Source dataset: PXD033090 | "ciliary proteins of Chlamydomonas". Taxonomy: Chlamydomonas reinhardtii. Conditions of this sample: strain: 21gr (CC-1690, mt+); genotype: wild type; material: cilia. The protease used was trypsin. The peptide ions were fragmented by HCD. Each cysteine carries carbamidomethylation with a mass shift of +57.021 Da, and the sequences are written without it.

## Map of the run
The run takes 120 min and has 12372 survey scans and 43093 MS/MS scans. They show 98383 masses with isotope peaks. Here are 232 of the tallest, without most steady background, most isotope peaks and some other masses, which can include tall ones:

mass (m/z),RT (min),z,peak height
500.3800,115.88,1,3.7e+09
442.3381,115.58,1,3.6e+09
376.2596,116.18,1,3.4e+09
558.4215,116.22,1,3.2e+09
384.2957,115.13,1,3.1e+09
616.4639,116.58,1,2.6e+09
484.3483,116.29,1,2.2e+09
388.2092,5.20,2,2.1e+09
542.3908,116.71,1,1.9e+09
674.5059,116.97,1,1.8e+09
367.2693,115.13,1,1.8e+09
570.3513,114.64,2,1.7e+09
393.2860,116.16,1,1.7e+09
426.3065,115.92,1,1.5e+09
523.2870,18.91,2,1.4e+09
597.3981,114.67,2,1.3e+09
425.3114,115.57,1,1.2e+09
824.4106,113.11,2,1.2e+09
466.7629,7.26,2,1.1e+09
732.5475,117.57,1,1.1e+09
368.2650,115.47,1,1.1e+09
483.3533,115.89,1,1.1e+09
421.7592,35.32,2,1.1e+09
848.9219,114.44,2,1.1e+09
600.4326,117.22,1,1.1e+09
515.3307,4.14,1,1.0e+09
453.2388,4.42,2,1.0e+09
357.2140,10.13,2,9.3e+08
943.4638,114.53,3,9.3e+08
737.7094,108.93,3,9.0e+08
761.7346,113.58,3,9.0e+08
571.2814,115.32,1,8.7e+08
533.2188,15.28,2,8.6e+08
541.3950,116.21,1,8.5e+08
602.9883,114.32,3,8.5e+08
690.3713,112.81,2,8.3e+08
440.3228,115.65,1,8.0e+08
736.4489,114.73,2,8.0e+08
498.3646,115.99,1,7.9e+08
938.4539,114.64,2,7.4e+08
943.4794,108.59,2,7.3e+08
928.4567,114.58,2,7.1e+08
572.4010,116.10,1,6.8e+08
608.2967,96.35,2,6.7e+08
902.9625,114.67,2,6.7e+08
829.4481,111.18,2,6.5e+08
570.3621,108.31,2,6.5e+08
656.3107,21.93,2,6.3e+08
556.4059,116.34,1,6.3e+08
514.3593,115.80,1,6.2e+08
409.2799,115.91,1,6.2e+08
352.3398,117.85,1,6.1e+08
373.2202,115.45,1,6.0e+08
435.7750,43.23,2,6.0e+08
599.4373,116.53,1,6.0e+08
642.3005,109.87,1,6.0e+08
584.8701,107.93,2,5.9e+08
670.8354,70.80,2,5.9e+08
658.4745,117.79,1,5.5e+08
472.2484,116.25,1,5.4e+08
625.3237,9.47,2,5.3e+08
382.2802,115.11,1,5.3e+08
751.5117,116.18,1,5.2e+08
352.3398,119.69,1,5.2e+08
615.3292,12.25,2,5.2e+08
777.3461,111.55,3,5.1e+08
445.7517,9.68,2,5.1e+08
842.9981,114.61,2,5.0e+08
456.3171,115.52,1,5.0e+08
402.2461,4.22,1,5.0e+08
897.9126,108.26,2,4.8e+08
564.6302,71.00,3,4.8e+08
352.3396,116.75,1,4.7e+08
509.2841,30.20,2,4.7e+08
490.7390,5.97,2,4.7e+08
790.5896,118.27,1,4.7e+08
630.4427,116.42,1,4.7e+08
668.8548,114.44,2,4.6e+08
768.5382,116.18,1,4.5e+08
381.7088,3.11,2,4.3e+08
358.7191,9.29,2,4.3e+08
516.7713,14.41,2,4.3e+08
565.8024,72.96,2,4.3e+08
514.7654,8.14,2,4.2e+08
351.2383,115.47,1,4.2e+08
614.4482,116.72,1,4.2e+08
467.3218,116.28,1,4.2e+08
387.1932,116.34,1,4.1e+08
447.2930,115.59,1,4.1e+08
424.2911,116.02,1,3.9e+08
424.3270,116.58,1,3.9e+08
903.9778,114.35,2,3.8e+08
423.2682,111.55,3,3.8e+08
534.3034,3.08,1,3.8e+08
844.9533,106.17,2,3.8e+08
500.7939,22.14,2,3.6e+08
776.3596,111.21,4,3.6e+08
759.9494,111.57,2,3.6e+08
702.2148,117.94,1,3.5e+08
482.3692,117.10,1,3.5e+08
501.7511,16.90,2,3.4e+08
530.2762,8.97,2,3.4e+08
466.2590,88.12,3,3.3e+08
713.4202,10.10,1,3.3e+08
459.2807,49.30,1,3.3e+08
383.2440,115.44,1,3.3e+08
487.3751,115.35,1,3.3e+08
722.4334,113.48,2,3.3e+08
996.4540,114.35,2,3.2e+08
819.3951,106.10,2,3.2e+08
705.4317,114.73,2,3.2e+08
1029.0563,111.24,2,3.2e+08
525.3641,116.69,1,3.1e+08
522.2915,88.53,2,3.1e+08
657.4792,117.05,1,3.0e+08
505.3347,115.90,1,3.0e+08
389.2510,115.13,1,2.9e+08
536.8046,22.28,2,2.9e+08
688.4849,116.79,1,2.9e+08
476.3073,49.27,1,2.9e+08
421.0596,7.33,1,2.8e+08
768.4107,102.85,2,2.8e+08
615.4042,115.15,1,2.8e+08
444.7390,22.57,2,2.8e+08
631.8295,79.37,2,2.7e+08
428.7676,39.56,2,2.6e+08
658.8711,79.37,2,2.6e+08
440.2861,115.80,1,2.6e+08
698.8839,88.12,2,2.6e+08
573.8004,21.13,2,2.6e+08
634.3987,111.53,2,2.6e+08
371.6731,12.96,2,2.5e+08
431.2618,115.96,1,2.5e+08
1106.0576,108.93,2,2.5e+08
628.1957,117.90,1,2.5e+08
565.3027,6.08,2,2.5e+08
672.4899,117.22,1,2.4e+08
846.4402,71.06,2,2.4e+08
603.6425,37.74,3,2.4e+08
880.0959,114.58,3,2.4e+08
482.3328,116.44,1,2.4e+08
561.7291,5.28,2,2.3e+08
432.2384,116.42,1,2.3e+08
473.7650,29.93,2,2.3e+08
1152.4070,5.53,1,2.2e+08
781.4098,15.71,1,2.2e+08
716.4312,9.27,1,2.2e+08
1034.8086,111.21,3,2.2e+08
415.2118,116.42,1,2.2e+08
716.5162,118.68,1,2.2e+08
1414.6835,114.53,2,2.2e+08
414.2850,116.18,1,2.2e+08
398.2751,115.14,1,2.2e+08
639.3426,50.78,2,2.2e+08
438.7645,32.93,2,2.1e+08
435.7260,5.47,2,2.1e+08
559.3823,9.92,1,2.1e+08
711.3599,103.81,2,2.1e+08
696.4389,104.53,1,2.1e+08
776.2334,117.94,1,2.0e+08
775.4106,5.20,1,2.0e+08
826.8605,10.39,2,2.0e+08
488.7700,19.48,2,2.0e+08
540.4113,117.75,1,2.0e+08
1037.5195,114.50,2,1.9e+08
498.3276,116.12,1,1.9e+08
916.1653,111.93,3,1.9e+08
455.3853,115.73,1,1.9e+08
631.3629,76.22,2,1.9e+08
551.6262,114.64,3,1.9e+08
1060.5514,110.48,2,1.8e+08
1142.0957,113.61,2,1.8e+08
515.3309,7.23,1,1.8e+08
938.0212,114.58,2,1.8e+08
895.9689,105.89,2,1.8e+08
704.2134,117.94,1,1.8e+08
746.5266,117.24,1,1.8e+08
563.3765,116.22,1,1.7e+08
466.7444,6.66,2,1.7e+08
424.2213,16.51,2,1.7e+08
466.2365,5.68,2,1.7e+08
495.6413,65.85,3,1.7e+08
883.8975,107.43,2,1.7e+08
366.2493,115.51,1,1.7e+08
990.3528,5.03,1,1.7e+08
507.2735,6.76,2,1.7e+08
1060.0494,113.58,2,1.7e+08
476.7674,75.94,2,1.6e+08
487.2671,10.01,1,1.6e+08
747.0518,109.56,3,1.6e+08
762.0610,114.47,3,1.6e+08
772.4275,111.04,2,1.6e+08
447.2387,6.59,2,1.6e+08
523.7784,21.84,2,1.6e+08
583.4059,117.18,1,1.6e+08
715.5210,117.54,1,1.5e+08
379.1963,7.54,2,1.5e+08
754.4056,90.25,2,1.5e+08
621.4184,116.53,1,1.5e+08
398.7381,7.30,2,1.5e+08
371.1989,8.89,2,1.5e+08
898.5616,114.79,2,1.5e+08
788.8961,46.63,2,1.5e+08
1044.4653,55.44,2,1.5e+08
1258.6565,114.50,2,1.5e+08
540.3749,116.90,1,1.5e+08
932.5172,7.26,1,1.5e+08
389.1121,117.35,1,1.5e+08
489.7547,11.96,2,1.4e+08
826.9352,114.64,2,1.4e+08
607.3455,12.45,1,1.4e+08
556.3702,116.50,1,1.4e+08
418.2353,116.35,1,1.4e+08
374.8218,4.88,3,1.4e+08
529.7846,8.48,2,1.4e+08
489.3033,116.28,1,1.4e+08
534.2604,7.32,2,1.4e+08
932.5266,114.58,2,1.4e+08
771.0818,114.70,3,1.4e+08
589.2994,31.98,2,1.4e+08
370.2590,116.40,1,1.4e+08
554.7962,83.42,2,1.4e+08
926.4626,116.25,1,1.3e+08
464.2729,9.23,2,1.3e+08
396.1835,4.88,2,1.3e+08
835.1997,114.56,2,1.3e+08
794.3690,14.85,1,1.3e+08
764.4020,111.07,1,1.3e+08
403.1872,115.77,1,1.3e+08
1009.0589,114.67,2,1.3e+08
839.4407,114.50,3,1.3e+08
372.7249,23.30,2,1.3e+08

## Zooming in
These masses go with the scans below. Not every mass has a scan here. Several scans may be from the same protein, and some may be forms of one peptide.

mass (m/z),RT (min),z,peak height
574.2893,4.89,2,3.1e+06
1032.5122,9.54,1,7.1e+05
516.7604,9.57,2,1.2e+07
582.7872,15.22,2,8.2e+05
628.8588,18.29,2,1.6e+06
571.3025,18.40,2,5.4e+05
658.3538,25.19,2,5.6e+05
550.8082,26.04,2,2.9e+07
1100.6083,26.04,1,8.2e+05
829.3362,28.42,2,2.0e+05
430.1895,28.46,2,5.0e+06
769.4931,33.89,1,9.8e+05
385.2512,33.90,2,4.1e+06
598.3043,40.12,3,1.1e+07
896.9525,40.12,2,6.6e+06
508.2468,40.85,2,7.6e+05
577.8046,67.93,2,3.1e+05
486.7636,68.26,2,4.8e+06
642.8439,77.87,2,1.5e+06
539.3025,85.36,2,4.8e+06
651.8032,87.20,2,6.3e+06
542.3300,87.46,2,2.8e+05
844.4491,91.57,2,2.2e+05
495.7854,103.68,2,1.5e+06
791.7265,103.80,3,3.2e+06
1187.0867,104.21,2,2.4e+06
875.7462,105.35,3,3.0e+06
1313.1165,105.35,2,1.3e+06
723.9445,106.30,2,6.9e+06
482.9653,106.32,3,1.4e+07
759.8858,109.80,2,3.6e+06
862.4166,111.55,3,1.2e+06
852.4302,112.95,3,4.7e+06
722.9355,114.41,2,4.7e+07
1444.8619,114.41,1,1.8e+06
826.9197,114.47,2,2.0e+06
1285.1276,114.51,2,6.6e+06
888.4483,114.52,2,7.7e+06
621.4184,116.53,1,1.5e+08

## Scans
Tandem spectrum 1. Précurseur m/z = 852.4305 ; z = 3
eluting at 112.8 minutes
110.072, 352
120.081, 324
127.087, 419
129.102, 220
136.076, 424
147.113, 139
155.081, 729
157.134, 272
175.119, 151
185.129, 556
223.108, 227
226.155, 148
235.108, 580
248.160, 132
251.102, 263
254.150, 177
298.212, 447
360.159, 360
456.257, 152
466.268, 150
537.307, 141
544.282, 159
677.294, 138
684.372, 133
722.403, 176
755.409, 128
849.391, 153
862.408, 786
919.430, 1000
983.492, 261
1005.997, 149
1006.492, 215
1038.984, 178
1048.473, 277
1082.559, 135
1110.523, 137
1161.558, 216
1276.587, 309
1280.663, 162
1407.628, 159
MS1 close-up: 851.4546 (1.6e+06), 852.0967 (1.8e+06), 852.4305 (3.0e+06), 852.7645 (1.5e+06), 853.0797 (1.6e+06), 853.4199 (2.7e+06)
Fragment assignments: no assignments
Possible identities: unidentified

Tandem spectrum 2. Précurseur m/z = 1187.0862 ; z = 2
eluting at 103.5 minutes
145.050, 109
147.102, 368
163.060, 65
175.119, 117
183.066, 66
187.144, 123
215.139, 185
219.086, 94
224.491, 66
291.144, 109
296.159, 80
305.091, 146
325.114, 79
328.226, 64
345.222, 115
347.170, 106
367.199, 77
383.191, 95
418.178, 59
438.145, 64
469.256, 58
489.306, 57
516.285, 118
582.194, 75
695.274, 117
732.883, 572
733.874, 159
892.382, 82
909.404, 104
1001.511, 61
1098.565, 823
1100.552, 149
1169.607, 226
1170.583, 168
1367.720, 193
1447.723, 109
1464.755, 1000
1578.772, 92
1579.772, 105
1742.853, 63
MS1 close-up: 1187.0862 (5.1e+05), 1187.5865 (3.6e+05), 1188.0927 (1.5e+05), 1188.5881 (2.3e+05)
Fragment assignments:
mz,ion
175.119,y1
345.222,y3
516.285,y5
1001.511,y10
1098.565,y11
1169.607,y12
1367.720,y14
1464.755,y15
732.883,y15^2+
1578.772,y16
215.139,b2
328.226,b3
909.404,b8
1447.723,y15-NH3
892.382,b8-NH3
187.144,a2
296.159,internal PPT
305.091,internal SGC
367.199,internal PPTA
418.178,internal LSGC
438.145,internal CYN
1579.772,y16 M+1
Possible identities:
  TILSGCYNPPTAPGSQNVGNAVR, 0.99
From: FAS1 domain-containing protein (CHLRE_09g394200v5, A0A2K3DDA0)

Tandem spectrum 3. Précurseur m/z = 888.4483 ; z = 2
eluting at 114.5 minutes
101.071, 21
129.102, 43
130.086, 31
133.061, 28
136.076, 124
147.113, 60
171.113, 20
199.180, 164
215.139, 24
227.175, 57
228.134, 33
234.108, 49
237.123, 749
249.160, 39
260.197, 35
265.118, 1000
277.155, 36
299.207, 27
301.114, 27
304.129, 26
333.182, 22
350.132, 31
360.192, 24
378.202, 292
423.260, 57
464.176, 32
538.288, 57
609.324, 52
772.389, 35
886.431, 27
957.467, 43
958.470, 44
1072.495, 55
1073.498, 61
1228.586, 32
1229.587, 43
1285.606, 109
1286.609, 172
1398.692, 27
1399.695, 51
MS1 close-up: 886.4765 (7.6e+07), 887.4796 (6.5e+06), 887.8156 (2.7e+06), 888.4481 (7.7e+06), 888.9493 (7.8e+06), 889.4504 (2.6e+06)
Fragment assignments:
mz,ion
147.113,y1
260.197,y2
423.260,y3
538.288,y4
609.324,y5
772.389,y6
886.431,y7
957.467,y8
1072.495,y9
1228.586,y11
1285.606,y12
1398.692,y13
265.118,b2
378.202,b3
129.102,y1-H2O
130.086,y1-NH3
360.192,b3-H2O
237.123,a2
171.113,internal IG
199.180,internal LI-CO
227.175,internal LI
228.134,internal IGG
249.160,internal YL-CO
277.155,internal YL
301.114,internal DAN
350.132,internal YAD
464.176,internal DANY
136.076,Y immonium
958.470,y8 M+1
1073.498,y9 M+1
1229.587,y11 M+1
1286.609,y12 M+1
Possible identities:
  TYLIGGVDANYADYIK, 0.99
From: FAS1 domain-containing protein (CHLRE_09g394200v5, A0A2K3DDA0)

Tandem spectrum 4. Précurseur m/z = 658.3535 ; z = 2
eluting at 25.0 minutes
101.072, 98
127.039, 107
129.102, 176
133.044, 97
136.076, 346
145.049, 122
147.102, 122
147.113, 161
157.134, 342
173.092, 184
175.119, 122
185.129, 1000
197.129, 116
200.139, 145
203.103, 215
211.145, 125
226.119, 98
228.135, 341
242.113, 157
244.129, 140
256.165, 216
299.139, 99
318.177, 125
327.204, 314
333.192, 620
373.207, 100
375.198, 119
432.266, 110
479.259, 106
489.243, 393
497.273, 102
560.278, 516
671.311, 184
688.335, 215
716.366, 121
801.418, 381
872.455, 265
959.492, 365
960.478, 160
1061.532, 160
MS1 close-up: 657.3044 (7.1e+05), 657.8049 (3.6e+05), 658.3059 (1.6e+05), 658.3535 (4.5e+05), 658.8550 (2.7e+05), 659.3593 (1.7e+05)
Fragment assignments:
mz,ion
147.113,y1
318.177,y4
375.198,y5
489.243,y7
560.278,y8
688.335,y9
801.418,y10
872.455,y11
959.492,y12
185.129,b2
256.165,b3
129.102,y1-H2O
244.129,y3-NH3
671.311,y9-NH3
497.273,b6-H2O
157.134,a2
173.092,internal AT
373.207,internal TSAL
101.072,Q immonium
Possible identities:
  LAATSALQAGGGGGGK, 0.99
From: Cyclic nucleotide-binding domain-containing protein (CHLRE_07g354650v5, A0A2K3DLJ1)

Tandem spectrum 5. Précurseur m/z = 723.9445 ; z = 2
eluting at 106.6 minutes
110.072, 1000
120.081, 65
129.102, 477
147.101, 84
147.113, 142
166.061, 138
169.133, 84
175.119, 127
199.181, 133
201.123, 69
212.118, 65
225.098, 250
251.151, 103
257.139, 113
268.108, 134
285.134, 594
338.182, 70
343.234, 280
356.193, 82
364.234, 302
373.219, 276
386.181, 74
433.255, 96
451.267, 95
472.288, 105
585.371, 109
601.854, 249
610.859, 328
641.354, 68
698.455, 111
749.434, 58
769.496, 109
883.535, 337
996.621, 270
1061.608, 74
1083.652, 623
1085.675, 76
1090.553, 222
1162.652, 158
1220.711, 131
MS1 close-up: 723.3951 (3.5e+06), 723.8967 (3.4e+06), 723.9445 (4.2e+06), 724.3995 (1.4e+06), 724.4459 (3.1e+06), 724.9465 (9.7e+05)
Fragment assignments:
mz,ion
175.119,y1
373.219,y3
472.288,y4
585.371,y5
698.455,y6
769.496,y7
883.535,y8
996.621,y9
1083.652,y10
1220.711,y11
610.859,y11^2+
364.234,b3
451.267,b4
749.434,b7
356.193,y3-NH3
601.854,y11-H2O^2+
433.255,b4-H2O
199.181,a2
201.123,internal SI
225.098,internal HS
251.151,internal LH
338.182,internal LHS
110.072,H immonium
Possible identities:
  ILHSINALLVPTR, 0.99
From: FAS1 domain-containing protein (CHLRE_09g394200v5, A0A2K3DDA0)

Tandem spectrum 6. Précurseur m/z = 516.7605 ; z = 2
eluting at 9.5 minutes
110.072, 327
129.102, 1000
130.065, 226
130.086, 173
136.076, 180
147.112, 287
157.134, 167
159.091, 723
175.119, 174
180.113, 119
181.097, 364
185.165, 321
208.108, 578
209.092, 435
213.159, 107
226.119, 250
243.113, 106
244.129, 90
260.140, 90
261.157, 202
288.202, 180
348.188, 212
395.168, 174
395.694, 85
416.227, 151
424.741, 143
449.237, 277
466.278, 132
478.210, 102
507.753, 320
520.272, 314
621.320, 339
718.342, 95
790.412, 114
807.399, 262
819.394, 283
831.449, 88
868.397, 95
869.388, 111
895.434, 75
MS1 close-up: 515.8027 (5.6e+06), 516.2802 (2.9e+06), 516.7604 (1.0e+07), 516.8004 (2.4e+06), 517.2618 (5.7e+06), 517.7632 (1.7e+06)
Fragment assignments:
mz,ion
147.112,y1
261.157,y2
348.188,y3
449.237,y4
520.272,y5
621.320,y6
807.399,y7
226.119,b2
129.102,y1-H2O
130.086,y1-NH3
244.129,y2-NH3
395.694,y7-NH3^2+
208.108,b2-H2O
209.092,b2-NH3
395.168,b3-NH3
868.397,b8-H2O
507.753,precursor-H2O^2+
159.091,W immonium
Possible identities:
  QPWTATSNK, 0.99
From: FAS1 domain-containing protein (CHLRE_09g394200v5, A0A2K3DDA0)

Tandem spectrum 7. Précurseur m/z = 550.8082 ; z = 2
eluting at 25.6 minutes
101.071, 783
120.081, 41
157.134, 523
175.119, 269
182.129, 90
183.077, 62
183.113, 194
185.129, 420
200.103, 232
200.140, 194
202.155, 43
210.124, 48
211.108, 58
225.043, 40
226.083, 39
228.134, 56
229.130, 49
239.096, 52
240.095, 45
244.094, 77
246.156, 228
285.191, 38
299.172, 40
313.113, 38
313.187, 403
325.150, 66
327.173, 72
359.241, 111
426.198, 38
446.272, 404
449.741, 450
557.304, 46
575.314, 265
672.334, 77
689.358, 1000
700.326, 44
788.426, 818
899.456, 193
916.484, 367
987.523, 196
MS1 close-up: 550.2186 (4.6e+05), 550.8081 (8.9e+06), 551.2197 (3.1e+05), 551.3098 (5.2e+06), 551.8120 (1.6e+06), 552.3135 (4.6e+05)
Fragment assignments:
mz,ion
175.119,y1
246.156,y2
359.241,y3
446.272,y4
575.314,y5
689.358,y6
788.426,y7
916.484,y8
987.523,y9
185.129,b2
313.187,b3
229.130,y2-NH3
557.304,y5-H2O
672.334,y6-NH3
899.456,y8-NH3
449.741,y8-H2O^2+
157.134,a2
285.191,a3
200.103,internal AQ
200.140,internal QV-CO
226.083,internal NE-H2O
228.134,internal QV
244.094,internal NE
299.172,internal AQV
101.071,Q immonium
Possible identities:
  LAQVNESIAR, 0.99
From: Microtubule nucleation factor SSNA1 (SSNA1, Q9XF62)

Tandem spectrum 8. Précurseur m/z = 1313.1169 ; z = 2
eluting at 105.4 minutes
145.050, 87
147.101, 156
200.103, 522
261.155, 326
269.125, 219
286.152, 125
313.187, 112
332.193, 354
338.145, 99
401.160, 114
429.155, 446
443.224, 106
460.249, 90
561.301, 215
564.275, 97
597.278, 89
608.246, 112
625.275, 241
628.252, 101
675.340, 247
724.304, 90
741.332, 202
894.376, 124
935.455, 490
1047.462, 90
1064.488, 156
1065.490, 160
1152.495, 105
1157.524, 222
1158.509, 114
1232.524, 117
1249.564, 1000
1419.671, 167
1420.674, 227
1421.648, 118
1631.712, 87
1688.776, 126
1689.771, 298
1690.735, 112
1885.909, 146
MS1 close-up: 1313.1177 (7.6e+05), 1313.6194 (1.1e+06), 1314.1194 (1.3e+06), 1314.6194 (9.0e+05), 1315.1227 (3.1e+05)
Fragment assignments:
mz,ion
261.155,y3
332.193,y4
460.249,y5
561.301,y6
675.340,y7
935.455,y9
1152.495,y11
1249.564,y12
1419.671,y14
1688.776,y17
200.103,b2
313.187,b3
741.332,b7
443.224,y5-NH3
1232.524,y12-NH3
564.275,b6-NH3
724.304,b7-NH3
269.125,internal PGN
429.155,internal PGNC
625.275,internal PGNCPV
1420.674,y14 M+1
Possible identities:
  AQLPGNCPVGPDGLPGCPYNTQAGGK, 0.99
From: FAS1 domain-containing protein (CHLRE_09g394200v5, A0A2K3DDA0)

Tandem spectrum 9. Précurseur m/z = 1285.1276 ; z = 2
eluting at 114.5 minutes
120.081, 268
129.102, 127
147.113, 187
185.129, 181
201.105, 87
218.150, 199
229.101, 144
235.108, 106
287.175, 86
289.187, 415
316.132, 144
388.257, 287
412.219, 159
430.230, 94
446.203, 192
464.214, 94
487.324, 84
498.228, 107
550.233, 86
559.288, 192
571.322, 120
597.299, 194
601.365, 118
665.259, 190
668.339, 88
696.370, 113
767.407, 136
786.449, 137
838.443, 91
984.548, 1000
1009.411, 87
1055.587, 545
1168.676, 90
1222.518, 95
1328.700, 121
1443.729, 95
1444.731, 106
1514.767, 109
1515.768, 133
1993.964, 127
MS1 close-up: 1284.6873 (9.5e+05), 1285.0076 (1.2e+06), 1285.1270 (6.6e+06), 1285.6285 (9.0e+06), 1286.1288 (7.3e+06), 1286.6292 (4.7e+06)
Fragment assignments:
mz,ion
147.113,y1
218.150,y2
289.187,y3
388.257,y4
487.324,y5
601.365,y6
786.449,y9
984.548,y11
1055.587,y12
1168.676,y13
1328.700,y14
1443.729,y15
1514.767,y16
185.129,b2
129.102,y1-H2O
559.288,b6-H2O
201.105,internal PM-CO
229.101,internal PM
235.108,internal FS
316.132,internal PMS
498.228,internal PTGGAN
550.233,internal PMSYA
665.259,internal PMSYAD
120.081,F immonium
1444.731,y15 M+1
1515.768,y16 M+1
Possible identities:
  IAFSGTPMSYADCIAPTGGANVVAAK, 0.99
From: FAS1 domain-containing protein (CHLRE_09g394200v5, A0A2K3DDA0)

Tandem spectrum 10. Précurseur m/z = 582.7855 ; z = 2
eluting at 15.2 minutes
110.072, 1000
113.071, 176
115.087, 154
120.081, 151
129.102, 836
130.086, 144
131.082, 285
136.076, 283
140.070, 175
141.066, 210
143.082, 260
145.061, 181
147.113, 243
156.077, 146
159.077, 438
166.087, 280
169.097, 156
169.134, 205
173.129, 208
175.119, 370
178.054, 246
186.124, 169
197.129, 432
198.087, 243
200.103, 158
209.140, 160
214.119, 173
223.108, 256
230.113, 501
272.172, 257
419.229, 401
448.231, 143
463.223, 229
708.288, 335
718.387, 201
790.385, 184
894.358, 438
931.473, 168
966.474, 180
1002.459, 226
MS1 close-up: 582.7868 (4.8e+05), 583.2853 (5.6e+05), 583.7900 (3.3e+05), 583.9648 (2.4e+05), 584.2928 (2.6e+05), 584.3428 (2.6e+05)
Fragment assignments:
mz,ion
166.087,y1
223.108,y2
419.229,y4
718.387,y8
159.077,b2
931.473,y11-H2O
141.066,b2-H2O
198.087,b3-H2O
463.223,b12-NH3^2+
131.082,a2
120.081,F immonium
Possible identities:
  GTGSGSGGGKPVGF, 0.85
  another sequence or form, 0.15
From: Cyclic nucleotide-binding domain-containing protein (CHLRE_07g354650v5, A0A2K3DLJ1)

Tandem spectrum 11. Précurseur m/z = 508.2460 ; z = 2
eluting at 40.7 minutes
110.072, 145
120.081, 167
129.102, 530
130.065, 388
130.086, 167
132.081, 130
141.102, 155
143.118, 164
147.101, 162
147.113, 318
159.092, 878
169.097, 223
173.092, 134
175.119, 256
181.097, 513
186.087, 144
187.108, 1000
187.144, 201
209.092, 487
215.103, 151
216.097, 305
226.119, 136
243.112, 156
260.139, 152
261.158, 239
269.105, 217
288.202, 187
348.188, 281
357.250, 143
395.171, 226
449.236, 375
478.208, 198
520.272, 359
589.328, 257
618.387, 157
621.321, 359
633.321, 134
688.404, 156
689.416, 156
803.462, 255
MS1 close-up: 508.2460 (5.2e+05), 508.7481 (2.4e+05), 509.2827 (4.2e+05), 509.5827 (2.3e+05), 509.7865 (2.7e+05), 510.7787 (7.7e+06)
Compared with scan 6, the neutral mass is about 17.03 Da lighter. Recurring here: that scan's y1, y2, y3, y4, y5 and y6. Shifted by that mass: that scan's b2 to 209.092.
Fragment assignments:
mz,ion
147.113,y1
261.158,y2
348.188,y3
449.236,y4
520.272,y5
621.321,y6
209.092,b2
395.171,b3
129.102,y1-H2O
130.086,y1-NH3
478.208,b4-H2O
181.097,a2
173.092,internal TA
159.092,W immonium
Possible identities:
  (-17.03)-QPWTATSNK, 0.99
From: FAS1 domain-containing protein (CHLRE_09g394200v5, A0A2K3DDA0)

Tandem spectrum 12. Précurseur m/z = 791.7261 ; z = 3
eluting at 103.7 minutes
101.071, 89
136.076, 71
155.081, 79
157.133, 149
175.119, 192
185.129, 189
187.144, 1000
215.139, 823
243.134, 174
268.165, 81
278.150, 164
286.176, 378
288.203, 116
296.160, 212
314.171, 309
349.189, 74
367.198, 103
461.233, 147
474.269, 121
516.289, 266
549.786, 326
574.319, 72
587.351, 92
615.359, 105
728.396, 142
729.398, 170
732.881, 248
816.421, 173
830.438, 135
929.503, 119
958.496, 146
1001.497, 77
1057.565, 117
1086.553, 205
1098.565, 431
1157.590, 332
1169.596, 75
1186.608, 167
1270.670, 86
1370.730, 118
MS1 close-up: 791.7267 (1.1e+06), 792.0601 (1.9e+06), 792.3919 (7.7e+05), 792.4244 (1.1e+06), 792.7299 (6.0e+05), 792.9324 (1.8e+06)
The same neutral mass as scan 2, at another charge and at about the same time. Shared peaks include that scan's b2, y1, y5, y11, y12 and y15^2+.
Fragment assignments:
mz,ion
175.119,y1
516.289,y5
615.359,y6
729.398,y7
1098.565,y11
549.786,y11^2+
1169.596,y12
732.881,y15^2+
215.139,b2
187.144,a2
155.081,internal PG
278.150,internal PPT-H2O
296.160,internal PPT
367.198,internal PPTA
101.071,Q immonium
136.076,Y immonium
Possible identities:
  TILSGCYNPPTAPGSQNVGNAVR, 0.90
From: FAS1 domain-containing protein (CHLRE_09g394200v5, A0A2K3DDA0)

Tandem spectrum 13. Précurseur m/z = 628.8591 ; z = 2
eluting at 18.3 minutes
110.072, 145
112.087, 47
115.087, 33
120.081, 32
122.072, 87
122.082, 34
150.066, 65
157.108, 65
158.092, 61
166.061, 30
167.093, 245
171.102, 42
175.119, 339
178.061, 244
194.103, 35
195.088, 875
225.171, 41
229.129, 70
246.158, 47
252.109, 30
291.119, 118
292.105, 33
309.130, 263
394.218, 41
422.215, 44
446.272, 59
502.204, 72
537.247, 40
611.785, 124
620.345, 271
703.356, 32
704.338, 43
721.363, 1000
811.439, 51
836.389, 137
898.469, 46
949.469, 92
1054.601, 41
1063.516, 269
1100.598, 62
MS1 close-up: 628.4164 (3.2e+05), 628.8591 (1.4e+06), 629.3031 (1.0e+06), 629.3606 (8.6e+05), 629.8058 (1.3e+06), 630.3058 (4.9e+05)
Compared with scan 7, the neutral mass is about 156.10 Da heavier. The peaks in common include scan 7's y1, y2 and y4.
Fragment assignments:
mz,ion
175.119,y1
246.158,y2
446.272,y4
1100.598,y10
811.439,b7
898.469,b8
157.108,y1-H2O
158.092,y1-NH3
229.129,y2-NH3
620.345,precursor-NH3^2+
112.087,R-NH3 immonium
Possible identities:
  RLAQVNESIAR, 0.99
From: Microtubule nucleation factor SSNA1 (SSNA1, Q9XF62)
Likely interfering peptide: GHNIDPSQYAR (2+), giving b2 195.088, b3 309.130, b4 422.215, y6 721.363, y7 836.389, y8 949.469, y9 1063.516

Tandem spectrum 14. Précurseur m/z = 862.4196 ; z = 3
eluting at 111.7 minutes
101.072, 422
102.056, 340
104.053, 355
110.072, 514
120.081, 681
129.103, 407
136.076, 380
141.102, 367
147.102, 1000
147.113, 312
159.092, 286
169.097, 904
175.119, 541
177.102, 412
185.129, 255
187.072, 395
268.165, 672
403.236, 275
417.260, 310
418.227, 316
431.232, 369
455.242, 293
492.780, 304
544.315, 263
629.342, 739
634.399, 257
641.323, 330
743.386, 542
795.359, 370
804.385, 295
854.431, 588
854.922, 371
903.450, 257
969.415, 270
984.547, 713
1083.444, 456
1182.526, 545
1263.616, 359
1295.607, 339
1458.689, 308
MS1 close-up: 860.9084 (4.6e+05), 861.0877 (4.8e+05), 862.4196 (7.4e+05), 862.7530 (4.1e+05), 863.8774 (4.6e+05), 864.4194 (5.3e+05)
Relative to scan 9, the neutral mass is about 16.00 Da heavier. The peaks in common include that scan's b2, y1 and y11.
Fragment assignments:
mz,ion
147.113,y1
984.547,y11
492.780,y11^2+
185.129,b2
129.103,y1-H2O
104.053,M immonium
120.081,F immonium
136.076,Y immonium
Possible identities:
  IAFSGTPM(+15.99)SYADCIAPTGGANVVAAK, 0.60
  another sequence or form, 0.40
From: FAS1 domain-containing protein (CHLRE_09g394200v5, A0A2K3DDA0), if the peptide is right

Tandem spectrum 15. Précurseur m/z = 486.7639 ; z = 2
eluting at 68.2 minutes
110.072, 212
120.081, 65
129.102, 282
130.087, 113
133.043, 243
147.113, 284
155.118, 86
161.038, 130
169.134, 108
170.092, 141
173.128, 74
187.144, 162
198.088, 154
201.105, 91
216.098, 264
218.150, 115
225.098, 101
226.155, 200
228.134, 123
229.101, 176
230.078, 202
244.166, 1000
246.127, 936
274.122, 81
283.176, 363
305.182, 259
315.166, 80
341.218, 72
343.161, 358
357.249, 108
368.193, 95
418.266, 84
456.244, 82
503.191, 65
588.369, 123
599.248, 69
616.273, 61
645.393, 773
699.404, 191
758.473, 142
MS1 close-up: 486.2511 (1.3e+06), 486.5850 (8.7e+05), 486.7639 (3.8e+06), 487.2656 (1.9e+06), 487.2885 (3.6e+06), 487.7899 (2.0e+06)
Fragment assignments:
mz,ion
147.113,y1
244.166,y2
357.249,y3
699.404,y6
274.122,b2
503.191,b4
616.273,b5
129.102,y1-H2O
130.087,y1-NH3
226.155,y2-H2O
599.248,b5-NH3
133.043,a1
246.127,a2
341.218,internal NLL
343.161,internal IDN
456.244,internal IDNL
Possible identities:
  CIDNLLPK, 0.99
From: FAS1 domain-containing protein (CHLRE_09g394200v5, A0A2K3DDA0)
Likely interfering peptide: GGTLGGLLSAK (2+), giving b3 216.098, y2 218.150, y3 305.182, y4 418.266, y6 588.369, y7 645.393, y8 758.473

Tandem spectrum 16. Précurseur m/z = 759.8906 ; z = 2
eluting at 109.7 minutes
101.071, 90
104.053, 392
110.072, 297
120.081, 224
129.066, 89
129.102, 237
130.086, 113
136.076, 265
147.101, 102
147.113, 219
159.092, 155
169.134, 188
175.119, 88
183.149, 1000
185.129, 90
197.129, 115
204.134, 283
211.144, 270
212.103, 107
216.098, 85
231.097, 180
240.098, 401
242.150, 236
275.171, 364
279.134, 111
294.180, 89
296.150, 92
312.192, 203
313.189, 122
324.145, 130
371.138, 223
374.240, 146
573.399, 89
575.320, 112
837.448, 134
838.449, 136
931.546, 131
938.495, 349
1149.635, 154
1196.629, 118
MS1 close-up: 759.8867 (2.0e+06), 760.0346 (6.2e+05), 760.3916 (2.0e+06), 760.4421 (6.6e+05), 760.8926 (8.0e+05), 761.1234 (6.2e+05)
Fragment assignments:
mz,ion
147.113,y1
204.134,y2
275.171,y3
374.240,y4
837.448,y8
938.495,y9
240.098,b2
371.138,b3
129.102,y1-H2O
130.086,y1-NH3
212.103,a2
294.180,internal PIT-H2O
312.192,internal PIT
101.071,Q immonium
104.053,M immonium
120.081,F immonium
838.449,y8 M+1
Possible identities:
  (-17.03)-QQMPITSQTFVAGK, 0.90
From: FAS1 domain-containing protein (CHLRE_09g394200v5, A0A2K3DDA0)

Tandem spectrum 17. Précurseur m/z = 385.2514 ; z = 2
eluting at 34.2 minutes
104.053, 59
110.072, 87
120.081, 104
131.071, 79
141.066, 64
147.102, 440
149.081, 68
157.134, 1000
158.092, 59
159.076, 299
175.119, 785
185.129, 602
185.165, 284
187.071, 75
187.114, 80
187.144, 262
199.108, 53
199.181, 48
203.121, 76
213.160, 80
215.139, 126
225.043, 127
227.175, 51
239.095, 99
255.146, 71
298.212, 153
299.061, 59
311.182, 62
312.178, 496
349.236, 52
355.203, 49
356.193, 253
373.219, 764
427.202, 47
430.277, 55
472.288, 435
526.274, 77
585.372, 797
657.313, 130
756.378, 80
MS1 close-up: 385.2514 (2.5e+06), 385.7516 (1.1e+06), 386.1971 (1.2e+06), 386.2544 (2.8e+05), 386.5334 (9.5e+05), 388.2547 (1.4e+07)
Relative to scan 5, the neutral mass is about 677.39 Da lighter. The peaks in common include that scan's y1, y3, y4 and y5.
Fragment assignments:
mz,ion
175.119,y1
373.219,y3
472.288,y4
585.372,y5
185.129,b2
298.212,b3
158.092,y1-NH3
356.193,y3-NH3
157.134,a2
185.165,internal LV-CO
199.108,internal PT
199.181,internal LL-CO
213.160,internal LV
227.175,internal LL
Possible identities:
  ALLVPTR, 0.95
From: FAS1 domain-containing protein (CHLRE_09g394200v5, A0A2K3DDA0)

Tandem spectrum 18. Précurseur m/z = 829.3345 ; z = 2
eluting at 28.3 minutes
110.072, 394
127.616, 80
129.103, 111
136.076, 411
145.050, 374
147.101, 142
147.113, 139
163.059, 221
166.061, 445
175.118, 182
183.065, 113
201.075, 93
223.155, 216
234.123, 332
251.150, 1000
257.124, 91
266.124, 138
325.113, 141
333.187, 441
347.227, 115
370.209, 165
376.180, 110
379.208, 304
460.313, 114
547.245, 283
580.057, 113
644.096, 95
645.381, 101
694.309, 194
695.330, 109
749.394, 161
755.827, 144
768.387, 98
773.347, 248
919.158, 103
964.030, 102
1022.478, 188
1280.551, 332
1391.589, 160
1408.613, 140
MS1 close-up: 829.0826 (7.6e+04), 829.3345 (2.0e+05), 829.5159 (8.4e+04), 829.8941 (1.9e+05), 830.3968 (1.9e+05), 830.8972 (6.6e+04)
Fragment assignments: no assignments
Possible identities: unknown

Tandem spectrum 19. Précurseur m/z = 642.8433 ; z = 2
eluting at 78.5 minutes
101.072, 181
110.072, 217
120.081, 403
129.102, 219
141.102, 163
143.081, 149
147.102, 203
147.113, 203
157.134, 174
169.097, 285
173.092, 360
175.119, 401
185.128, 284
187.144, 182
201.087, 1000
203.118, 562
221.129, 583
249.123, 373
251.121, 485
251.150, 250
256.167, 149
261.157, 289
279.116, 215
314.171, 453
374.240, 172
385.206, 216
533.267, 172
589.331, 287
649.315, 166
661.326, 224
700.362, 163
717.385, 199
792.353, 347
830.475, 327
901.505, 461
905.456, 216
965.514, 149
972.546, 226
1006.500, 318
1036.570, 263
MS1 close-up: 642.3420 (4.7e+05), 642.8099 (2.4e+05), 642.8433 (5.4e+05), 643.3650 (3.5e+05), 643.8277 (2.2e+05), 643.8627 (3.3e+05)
Fragment assignments:
mz,ion
175.119,y1
169.097,b2
141.102,a2
Possible identities:
  APAADCVVALAAR, 0.60
  another sequence or form, 0.40
From: Uncharacterized protein (CHLRE_09g400312v5, A0A2K3DCV1), if the peptide is right
Likely interfering peptide: AELAALQSQLGGK (2+), giving y1 147.113, b2 201.087, y3 261.157, b3 314.171, y4 374.240, b4 385.206, y6 589.331, y7 717.385, y8 830.475, y9 901.505, y10 972.546

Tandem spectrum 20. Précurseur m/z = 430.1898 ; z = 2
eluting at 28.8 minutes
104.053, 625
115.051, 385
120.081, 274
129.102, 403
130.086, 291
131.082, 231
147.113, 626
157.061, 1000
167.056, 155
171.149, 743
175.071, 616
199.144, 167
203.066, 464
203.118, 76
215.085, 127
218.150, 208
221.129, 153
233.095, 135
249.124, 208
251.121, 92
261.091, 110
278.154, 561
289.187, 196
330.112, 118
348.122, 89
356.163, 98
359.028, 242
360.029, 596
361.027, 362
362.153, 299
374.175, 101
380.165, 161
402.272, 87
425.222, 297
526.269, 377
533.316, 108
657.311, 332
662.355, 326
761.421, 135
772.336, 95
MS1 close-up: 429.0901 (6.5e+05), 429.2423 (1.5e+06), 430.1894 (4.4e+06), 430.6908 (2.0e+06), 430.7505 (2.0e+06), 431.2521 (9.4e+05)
Fragment assignments:
mz,ion
147.113,y1
278.154,y2
425.222,y3
526.269,y4
657.311,y5
772.336,y6
203.066,b2
129.102,y1-H2O
130.086,y1-NH3
175.071,a2
330.112,internal DMT-H2O
348.122,internal DMT
362.153,internal MTF-H2O
380.165,internal MTF
104.053,M immonium
120.081,F immonium
Possible identities:
  SDMTFMK, 0.99
From: FAS1 domain-containing protein (CHLRE_09g394200v5, A0A2K3DDA0)
Likely interfering peptide: VVEMLAAK (2+), giving b2 199.144, y2 218.150, y3 289.187, y4 402.272, y5 533.316, y6 662.355, y7 761.421

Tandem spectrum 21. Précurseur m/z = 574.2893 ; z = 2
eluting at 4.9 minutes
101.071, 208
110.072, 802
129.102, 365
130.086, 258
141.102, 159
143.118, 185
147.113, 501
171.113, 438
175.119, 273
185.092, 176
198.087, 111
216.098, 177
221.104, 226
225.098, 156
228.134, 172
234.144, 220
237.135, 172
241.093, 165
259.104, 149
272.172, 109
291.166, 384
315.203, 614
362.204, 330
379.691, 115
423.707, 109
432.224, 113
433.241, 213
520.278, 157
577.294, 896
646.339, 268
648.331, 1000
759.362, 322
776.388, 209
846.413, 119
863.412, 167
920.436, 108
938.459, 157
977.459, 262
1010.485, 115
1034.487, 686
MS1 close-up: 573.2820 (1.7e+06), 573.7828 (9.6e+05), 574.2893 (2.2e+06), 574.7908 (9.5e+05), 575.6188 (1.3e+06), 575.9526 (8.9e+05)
Fragment assignments:
mz,ion
147.113,y1
234.144,y2
291.166,y3
362.204,y4
433.241,y5
577.294,y7
648.331,y8
776.388,y9
920.436,y11
977.459,y12
1034.487,y13
171.113,b2
228.134,b3
129.102,y1-H2O
130.086,y1-NH3
759.362,y9-NH3
379.691,y9-H2O^2+
143.118,a2
198.087,internal SQ-H2O
216.098,internal SQ
259.104,internal GGGS
101.071,Q immonium
Possible identities:
  IGGGSQAGSAAGSK, 0.99
From: Cyclic nucleotide-binding domain-containing protein (CHLRE_07g354650v5, A0A2K3DLJ1)

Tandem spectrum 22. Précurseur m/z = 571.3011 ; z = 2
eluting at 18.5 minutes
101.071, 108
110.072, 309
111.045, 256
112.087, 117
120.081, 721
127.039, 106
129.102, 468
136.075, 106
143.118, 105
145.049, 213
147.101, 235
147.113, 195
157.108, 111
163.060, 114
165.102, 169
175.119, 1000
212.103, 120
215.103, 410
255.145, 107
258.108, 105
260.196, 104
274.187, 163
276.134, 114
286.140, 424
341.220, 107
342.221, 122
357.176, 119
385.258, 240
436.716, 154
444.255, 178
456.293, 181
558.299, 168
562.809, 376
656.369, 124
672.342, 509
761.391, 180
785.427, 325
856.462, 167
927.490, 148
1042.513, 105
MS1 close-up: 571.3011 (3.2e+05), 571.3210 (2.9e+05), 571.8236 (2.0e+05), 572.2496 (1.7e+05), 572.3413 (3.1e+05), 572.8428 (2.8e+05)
Fragment assignments:
mz,ion
175.119,y1
444.255,y4
558.299,y5
672.342,y6
785.427,y7
856.462,y8
927.490,y9
1042.513,y10
215.103,b2
286.140,b3
357.176,b4
157.108,y1-H2O
258.108,internal DAA
112.087,R-NH3 immonium
Possible identities:
  VDAAINNPATR, 0.99
From: Cyclic nucleotide-binding domain-containing protein (CHLRE_07g354650v5, A0A2K3DLJ1)

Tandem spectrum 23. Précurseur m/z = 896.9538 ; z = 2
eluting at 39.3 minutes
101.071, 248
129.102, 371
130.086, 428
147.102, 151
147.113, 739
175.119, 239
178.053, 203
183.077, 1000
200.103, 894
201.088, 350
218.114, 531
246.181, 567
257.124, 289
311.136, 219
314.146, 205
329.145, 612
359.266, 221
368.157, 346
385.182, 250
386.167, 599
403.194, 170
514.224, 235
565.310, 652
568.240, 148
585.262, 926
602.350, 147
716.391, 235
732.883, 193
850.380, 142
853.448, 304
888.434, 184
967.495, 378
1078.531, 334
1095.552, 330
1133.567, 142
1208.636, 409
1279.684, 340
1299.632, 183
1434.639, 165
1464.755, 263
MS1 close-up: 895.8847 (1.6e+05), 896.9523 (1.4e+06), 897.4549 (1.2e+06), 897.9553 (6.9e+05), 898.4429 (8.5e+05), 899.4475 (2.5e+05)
Fragment assignments:
mz,ion
147.113,y1
246.181,y2
359.266,y3
602.350,y5
716.391,y6
853.448,y7
967.495,y8
1095.552,y9
1208.636,y10
1279.684,y11
1464.755,y13
732.883,y13^2+
201.088,b2
329.145,b3
386.167,b4
514.224,b5
585.262,b6
1434.639,b13
129.102,y1-H2O
130.086,y1-NH3
1078.531,y9-NH3
183.077,b2-H2O
311.136,b3-H2O
368.157,b4-H2O
568.240,b6-NH3
888.434,precursor-NH3^2+
200.103,internal AQ
257.124,internal AQG
314.146,internal QGQ
385.182,internal AQGQ
101.071,Q immonium
Possible identities:
  (+42.01)-SAQGQALQNHNNELVK, 0.99
From: Microtubule nucleation factor SSNA1 (SSNA1, Q9XF62)

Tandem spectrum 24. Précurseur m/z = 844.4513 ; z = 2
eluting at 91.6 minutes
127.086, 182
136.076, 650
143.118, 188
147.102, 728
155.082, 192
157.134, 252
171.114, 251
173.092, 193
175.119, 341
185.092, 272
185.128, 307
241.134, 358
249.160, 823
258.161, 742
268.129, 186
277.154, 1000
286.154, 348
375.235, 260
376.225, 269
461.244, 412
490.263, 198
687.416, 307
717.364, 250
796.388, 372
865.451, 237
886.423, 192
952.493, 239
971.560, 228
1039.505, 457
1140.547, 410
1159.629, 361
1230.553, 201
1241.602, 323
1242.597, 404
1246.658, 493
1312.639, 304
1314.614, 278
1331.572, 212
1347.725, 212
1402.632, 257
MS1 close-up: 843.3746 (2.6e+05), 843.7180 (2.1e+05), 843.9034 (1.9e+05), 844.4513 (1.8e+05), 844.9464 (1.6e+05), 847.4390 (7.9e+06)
Fragment assignments:
mz,ion
175.119,y1
461.244,y5
687.416,y7
971.560,y10
1159.629,y12
1246.658,y13
1347.725,y14
286.154,y3-NH3
Possible identities:
  VGPSTSTSANVLLASAGR, 0.90
From: Cyclic nucleotide-binding domain-containing protein (CHLRE_07g354650v5, A0A2K3DLJ1)

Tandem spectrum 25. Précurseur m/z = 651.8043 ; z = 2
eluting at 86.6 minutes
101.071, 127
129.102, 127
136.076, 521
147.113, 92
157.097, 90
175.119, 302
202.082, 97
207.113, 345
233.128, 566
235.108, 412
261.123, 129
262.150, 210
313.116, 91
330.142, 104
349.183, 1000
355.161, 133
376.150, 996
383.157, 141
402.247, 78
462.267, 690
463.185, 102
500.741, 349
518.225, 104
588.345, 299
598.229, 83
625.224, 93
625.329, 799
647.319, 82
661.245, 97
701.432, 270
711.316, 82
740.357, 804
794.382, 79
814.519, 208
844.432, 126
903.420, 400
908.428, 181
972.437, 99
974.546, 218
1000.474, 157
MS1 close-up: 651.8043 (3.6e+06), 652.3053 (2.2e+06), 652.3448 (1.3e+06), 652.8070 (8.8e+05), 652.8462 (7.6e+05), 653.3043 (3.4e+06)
Fragment assignments:
mz,ion
175.119,y1
262.150,y2
349.183,y3
462.267,y4
625.329,y5
740.357,y6
903.420,y7
1000.474,y8
500.741,y8^2+
383.157,b4-NH3
661.245,b6-NH3
101.071,a1
233.128,internal PY-CO
261.123,internal PY
376.150,internal PYD
463.185,internal SPYD
136.076,Y immonium
Possible identities:
  QSSPYDYISSR, 0.99
From: FAS1 domain-containing protein (CHLRE_09g394200v5, A0A2K3DDA0)

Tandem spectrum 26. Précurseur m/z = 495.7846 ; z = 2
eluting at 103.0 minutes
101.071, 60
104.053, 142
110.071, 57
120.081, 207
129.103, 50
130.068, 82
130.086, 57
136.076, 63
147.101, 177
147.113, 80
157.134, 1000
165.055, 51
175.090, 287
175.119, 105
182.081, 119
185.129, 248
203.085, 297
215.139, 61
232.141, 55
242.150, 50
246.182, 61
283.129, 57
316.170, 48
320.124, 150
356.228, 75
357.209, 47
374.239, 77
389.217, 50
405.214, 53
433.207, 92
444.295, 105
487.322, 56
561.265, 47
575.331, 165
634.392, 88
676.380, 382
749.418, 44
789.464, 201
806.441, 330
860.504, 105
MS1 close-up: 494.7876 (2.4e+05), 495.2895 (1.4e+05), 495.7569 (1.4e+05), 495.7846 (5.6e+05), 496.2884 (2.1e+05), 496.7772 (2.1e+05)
Fragment assignments:
mz,ion
147.113,y1
246.182,y2
374.239,y3
487.322,y4
634.392,y5
749.418,y6
806.441,y7
185.129,b2
242.150,b3
129.103,y1-H2O
130.086,y1-NH3
356.228,y3-H2O
357.209,y3-NH3
157.134,a2
320.124,internal GDF
389.217,internal FLQ
433.207,internal LGDF
101.071,Q immonium
120.081,F immonium
Possible identities:
  ALGDFLQVK, 0.99
From: RNA helicase (CHLRE_06g298650v5, A0A2K3DQS2)
Likely interfering peptide: MAITMLVGR (2+), giving y1 175.119, b2 203.085, y2 232.141, b3 316.170, y4 444.295, y5 575.331, y6 676.380, y7 789.464, y8 860.504

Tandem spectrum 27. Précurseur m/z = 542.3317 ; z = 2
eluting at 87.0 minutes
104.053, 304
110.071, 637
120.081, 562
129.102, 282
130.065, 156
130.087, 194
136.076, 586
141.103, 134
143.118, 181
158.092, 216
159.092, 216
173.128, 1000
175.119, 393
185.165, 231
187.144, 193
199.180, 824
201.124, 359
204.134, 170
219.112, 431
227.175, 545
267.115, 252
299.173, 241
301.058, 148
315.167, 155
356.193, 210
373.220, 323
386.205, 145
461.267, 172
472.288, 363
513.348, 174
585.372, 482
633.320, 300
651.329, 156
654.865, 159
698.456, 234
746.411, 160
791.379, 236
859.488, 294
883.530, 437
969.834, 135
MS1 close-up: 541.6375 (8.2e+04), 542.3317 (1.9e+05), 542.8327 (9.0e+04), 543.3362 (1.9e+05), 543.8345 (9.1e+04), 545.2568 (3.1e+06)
Against scan 17, the neutral mass is about 314.16 Da heavier. Recurring here: that scan's y1, y3, y4 and y5.
Fragment assignments:
mz,ion
175.119,y1
373.220,y3
472.288,y4
585.372,y5
698.456,y6
883.530,y8
201.124,b2
315.167,b3
386.205,b4
158.092,y1-NH3
356.193,y3-NH3
173.128,a2
299.173,internal INA
Possible identities:
  SINALLVPTR, 0.99
From: FAS1 domain-containing protein (CHLRE_09g394200v5, A0A2K3DDA0)

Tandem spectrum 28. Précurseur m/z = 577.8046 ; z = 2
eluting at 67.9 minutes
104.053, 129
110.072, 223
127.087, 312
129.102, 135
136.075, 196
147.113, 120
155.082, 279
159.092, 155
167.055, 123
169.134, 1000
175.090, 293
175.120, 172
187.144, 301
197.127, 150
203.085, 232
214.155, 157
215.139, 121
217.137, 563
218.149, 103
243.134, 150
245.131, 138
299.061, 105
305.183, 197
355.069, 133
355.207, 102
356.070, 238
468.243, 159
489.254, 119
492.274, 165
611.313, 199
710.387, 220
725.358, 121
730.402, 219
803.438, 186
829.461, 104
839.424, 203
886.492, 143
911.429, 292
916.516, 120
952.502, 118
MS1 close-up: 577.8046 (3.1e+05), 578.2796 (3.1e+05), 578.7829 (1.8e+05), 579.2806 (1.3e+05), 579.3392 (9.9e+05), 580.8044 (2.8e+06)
Fragment assignments:
mz,ion
175.120,y1
489.254,y4
730.402,y6
829.461,y7
886.492,y8
492.274,y9^2+
159.092,W immonium
Possible identities:
  GNPGVQLWGAR, 0.90
From: Uncharacterized protein (CHLRE_09g400312v5, A0A2K3DCV1)
Likely interfering peptide: LMGEAWYSAK (2+), giving y1 147.113, y2 218.149, b2 245.131, y3 305.183, y4 468.243, y6 725.358, y8 911.429

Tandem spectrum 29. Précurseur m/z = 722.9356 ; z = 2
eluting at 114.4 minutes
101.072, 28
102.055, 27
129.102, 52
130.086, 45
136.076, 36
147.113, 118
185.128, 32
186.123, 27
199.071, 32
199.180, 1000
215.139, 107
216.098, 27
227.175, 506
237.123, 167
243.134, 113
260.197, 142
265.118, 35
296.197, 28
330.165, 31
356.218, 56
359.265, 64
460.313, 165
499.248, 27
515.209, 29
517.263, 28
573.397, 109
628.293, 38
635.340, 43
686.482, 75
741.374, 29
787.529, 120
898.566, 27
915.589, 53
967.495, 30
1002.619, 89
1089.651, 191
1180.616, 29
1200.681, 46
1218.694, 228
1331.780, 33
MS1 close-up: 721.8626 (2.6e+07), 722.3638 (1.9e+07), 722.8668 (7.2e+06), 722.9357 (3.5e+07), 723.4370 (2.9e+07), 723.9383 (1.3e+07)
Fragment assignments:
mz,ion
147.113,y1
260.197,y2
359.265,y3
460.313,y4
573.397,y5
686.482,y6
787.529,y7
915.589,y8
1002.619,y9
1089.651,y10
1218.694,y11
1331.780,y12
227.175,b2
356.218,b3
129.102,y1-H2O
130.086,y1-NH3
898.566,y8-NH3
1200.681,y11-H2O
741.374,b7-H2O
199.180,a2
215.139,internal TL
216.098,internal SQ
243.134,internal LE
330.165,internal LES
101.072,Q immonium
102.055,E immonium
Possible identities:
  ILESSQTLLTVLK, 0.99
From: Microtubule nucleation factor SSNA1 (SSNA1, Q9XF62)

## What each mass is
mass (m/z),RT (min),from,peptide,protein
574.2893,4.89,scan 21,IGGGSQAGSAAGSK,Cyclic nucleotide-binding domain-containing protein (A0A2K3DLJ1)
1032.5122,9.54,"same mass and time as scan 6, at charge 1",QPWTATSNK,FAS1 domain-containing protein (A0A2K3DDA0)
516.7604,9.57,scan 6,QPWTATSNK,FAS1 domain-containing protein (A0A2K3DDA0)
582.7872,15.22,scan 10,GTGSGSGGGKPVGF,Cyclic nucleotide-binding domain-containing protein (A0A2K3DLJ1)
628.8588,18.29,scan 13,RLAQVNESIAR,SSNA1
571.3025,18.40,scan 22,VDAAINNPATR,Cyclic nucleotide-binding domain-containing protein (A0A2K3DLJ1)
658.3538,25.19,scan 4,LAATSALQAGGGGGGK,Cyclic nucleotide-binding domain-containing protein (A0A2K3DLJ1)
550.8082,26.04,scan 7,LAQVNESIAR,SSNA1
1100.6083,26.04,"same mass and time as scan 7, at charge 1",LAQVNESIAR,SSNA1
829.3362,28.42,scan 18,unassigned,-
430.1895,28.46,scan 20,SDMTFMK,FAS1 domain-containing protein (A0A2K3DDA0)
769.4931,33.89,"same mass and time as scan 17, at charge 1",ALLVPTR,FAS1 domain-containing protein (A0A2K3DDA0)
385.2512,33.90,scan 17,ALLVPTR,FAS1 domain-containing protein (A0A2K3DDA0)
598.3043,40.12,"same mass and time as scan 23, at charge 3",(+42.01)-SAQGQALQNHNNELVK,SSNA1
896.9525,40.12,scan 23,(+42.01)-SAQGQALQNHNNELVK,SSNA1
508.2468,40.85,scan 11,(-17.03)-QPWTATSNK,FAS1 domain-containing protein (A0A2K3DDA0)
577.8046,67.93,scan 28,GNPGVQLWGAR,Uncharacterized protein (A0A2K3DCV1)
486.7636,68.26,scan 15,CIDNLLPK,FAS1 domain-containing protein (A0A2K3DDA0)
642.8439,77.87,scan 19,APAADCVVALAAR (uncertain),"Uncharacterized protein (A0A2K3DCV1), if the peptide is right"
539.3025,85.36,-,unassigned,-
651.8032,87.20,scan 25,QSSPYDYISSR,FAS1 domain-containing protein (A0A2K3DDA0)
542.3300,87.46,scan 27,SINALLVPTR,FAS1 domain-containing protein (A0A2K3DDA0)
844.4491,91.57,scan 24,VGPSTSTSANVLLASAGR,Cyclic nucleotide-binding domain-containing protein (A0A2K3DLJ1)
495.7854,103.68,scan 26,ALGDFLQVK,RNA helicase (A0A2K3DQS2)
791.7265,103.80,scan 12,TILSGCYNPPTAPGSQNVGNAVR,FAS1 domain-containing protein (A0A2K3DDA0)
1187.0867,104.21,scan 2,TILSGCYNPPTAPGSQNVGNAVR,FAS1 domain-containing protein (A0A2K3DDA0)
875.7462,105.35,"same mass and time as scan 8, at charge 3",AQLPGNCPVGPDGLPGCPYNTQAGGK,FAS1 domain-containing protein (A0A2K3DDA0)
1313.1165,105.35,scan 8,AQLPGNCPVGPDGLPGCPYNTQAGGK,FAS1 domain-containing protein (A0A2K3DDA0)
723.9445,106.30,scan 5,ILHSINALLVPTR,FAS1 domain-containing protein (A0A2K3DDA0)
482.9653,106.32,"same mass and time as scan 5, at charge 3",ILHSINALLVPTR,FAS1 domain-containing protein (A0A2K3DDA0)
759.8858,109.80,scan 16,(-17.03)-QQMPITSQTFVAGK,FAS1 domain-containing protein (A0A2K3DDA0)
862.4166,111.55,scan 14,IAFSGTPM(+15.99)SYADCIAPTGGANVVAAK (uncertain),"FAS1 domain-containing protein (A0A2K3DDA0), if the peptide is right"
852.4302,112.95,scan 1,unassigned,-
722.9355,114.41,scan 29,ILESSQTLLTVLK,SSNA1
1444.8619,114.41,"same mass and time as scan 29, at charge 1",ILESSQTLLTVLK,SSNA1
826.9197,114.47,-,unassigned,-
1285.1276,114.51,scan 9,IAFSGTPMSYADCIAPTGGANVVAAK,FAS1 domain-containing protein (A0A2K3DDA0)
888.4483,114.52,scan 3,TYLIGGVDANYADYIK,FAS1 domain-containing protein (A0A2K3DDA0)
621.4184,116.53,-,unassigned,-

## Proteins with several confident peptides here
- Scans 2, 3, 5, 6, 8, 9, 11, 12, 15, 16, 17, 20, 25 and 27: 12 peptides of FAS1 domain-containing protein (CHLRE_09g394200v5, A0A2K3DDA0). These scans cover residues 25-42, 44-51, 54-62, 125-150, 170-185, 201-213, 686-708, 1212-1225 and 1332-1357 of its 1496 residues. Scan 14 may belong here too.
- Scans 4, 10, 21, 22 and 24: 5 peptides of Cyclic nucleotide-binding domain-containing protein (CHLRE_07g354650v5, A0A2K3DLJ1). These scans cover residues 271-286, 615-628, 1111-1124, 3415-3432 and 3544-3554 of its 3624 residues.
- Scans 7, 13, 23 and 29: 4 peptides of Microtubule nucleation factor SSNA1 (SSNA1, Q9XF62). These scans cover residues 2-17, 53-63 and 85-97 of its 111 residues.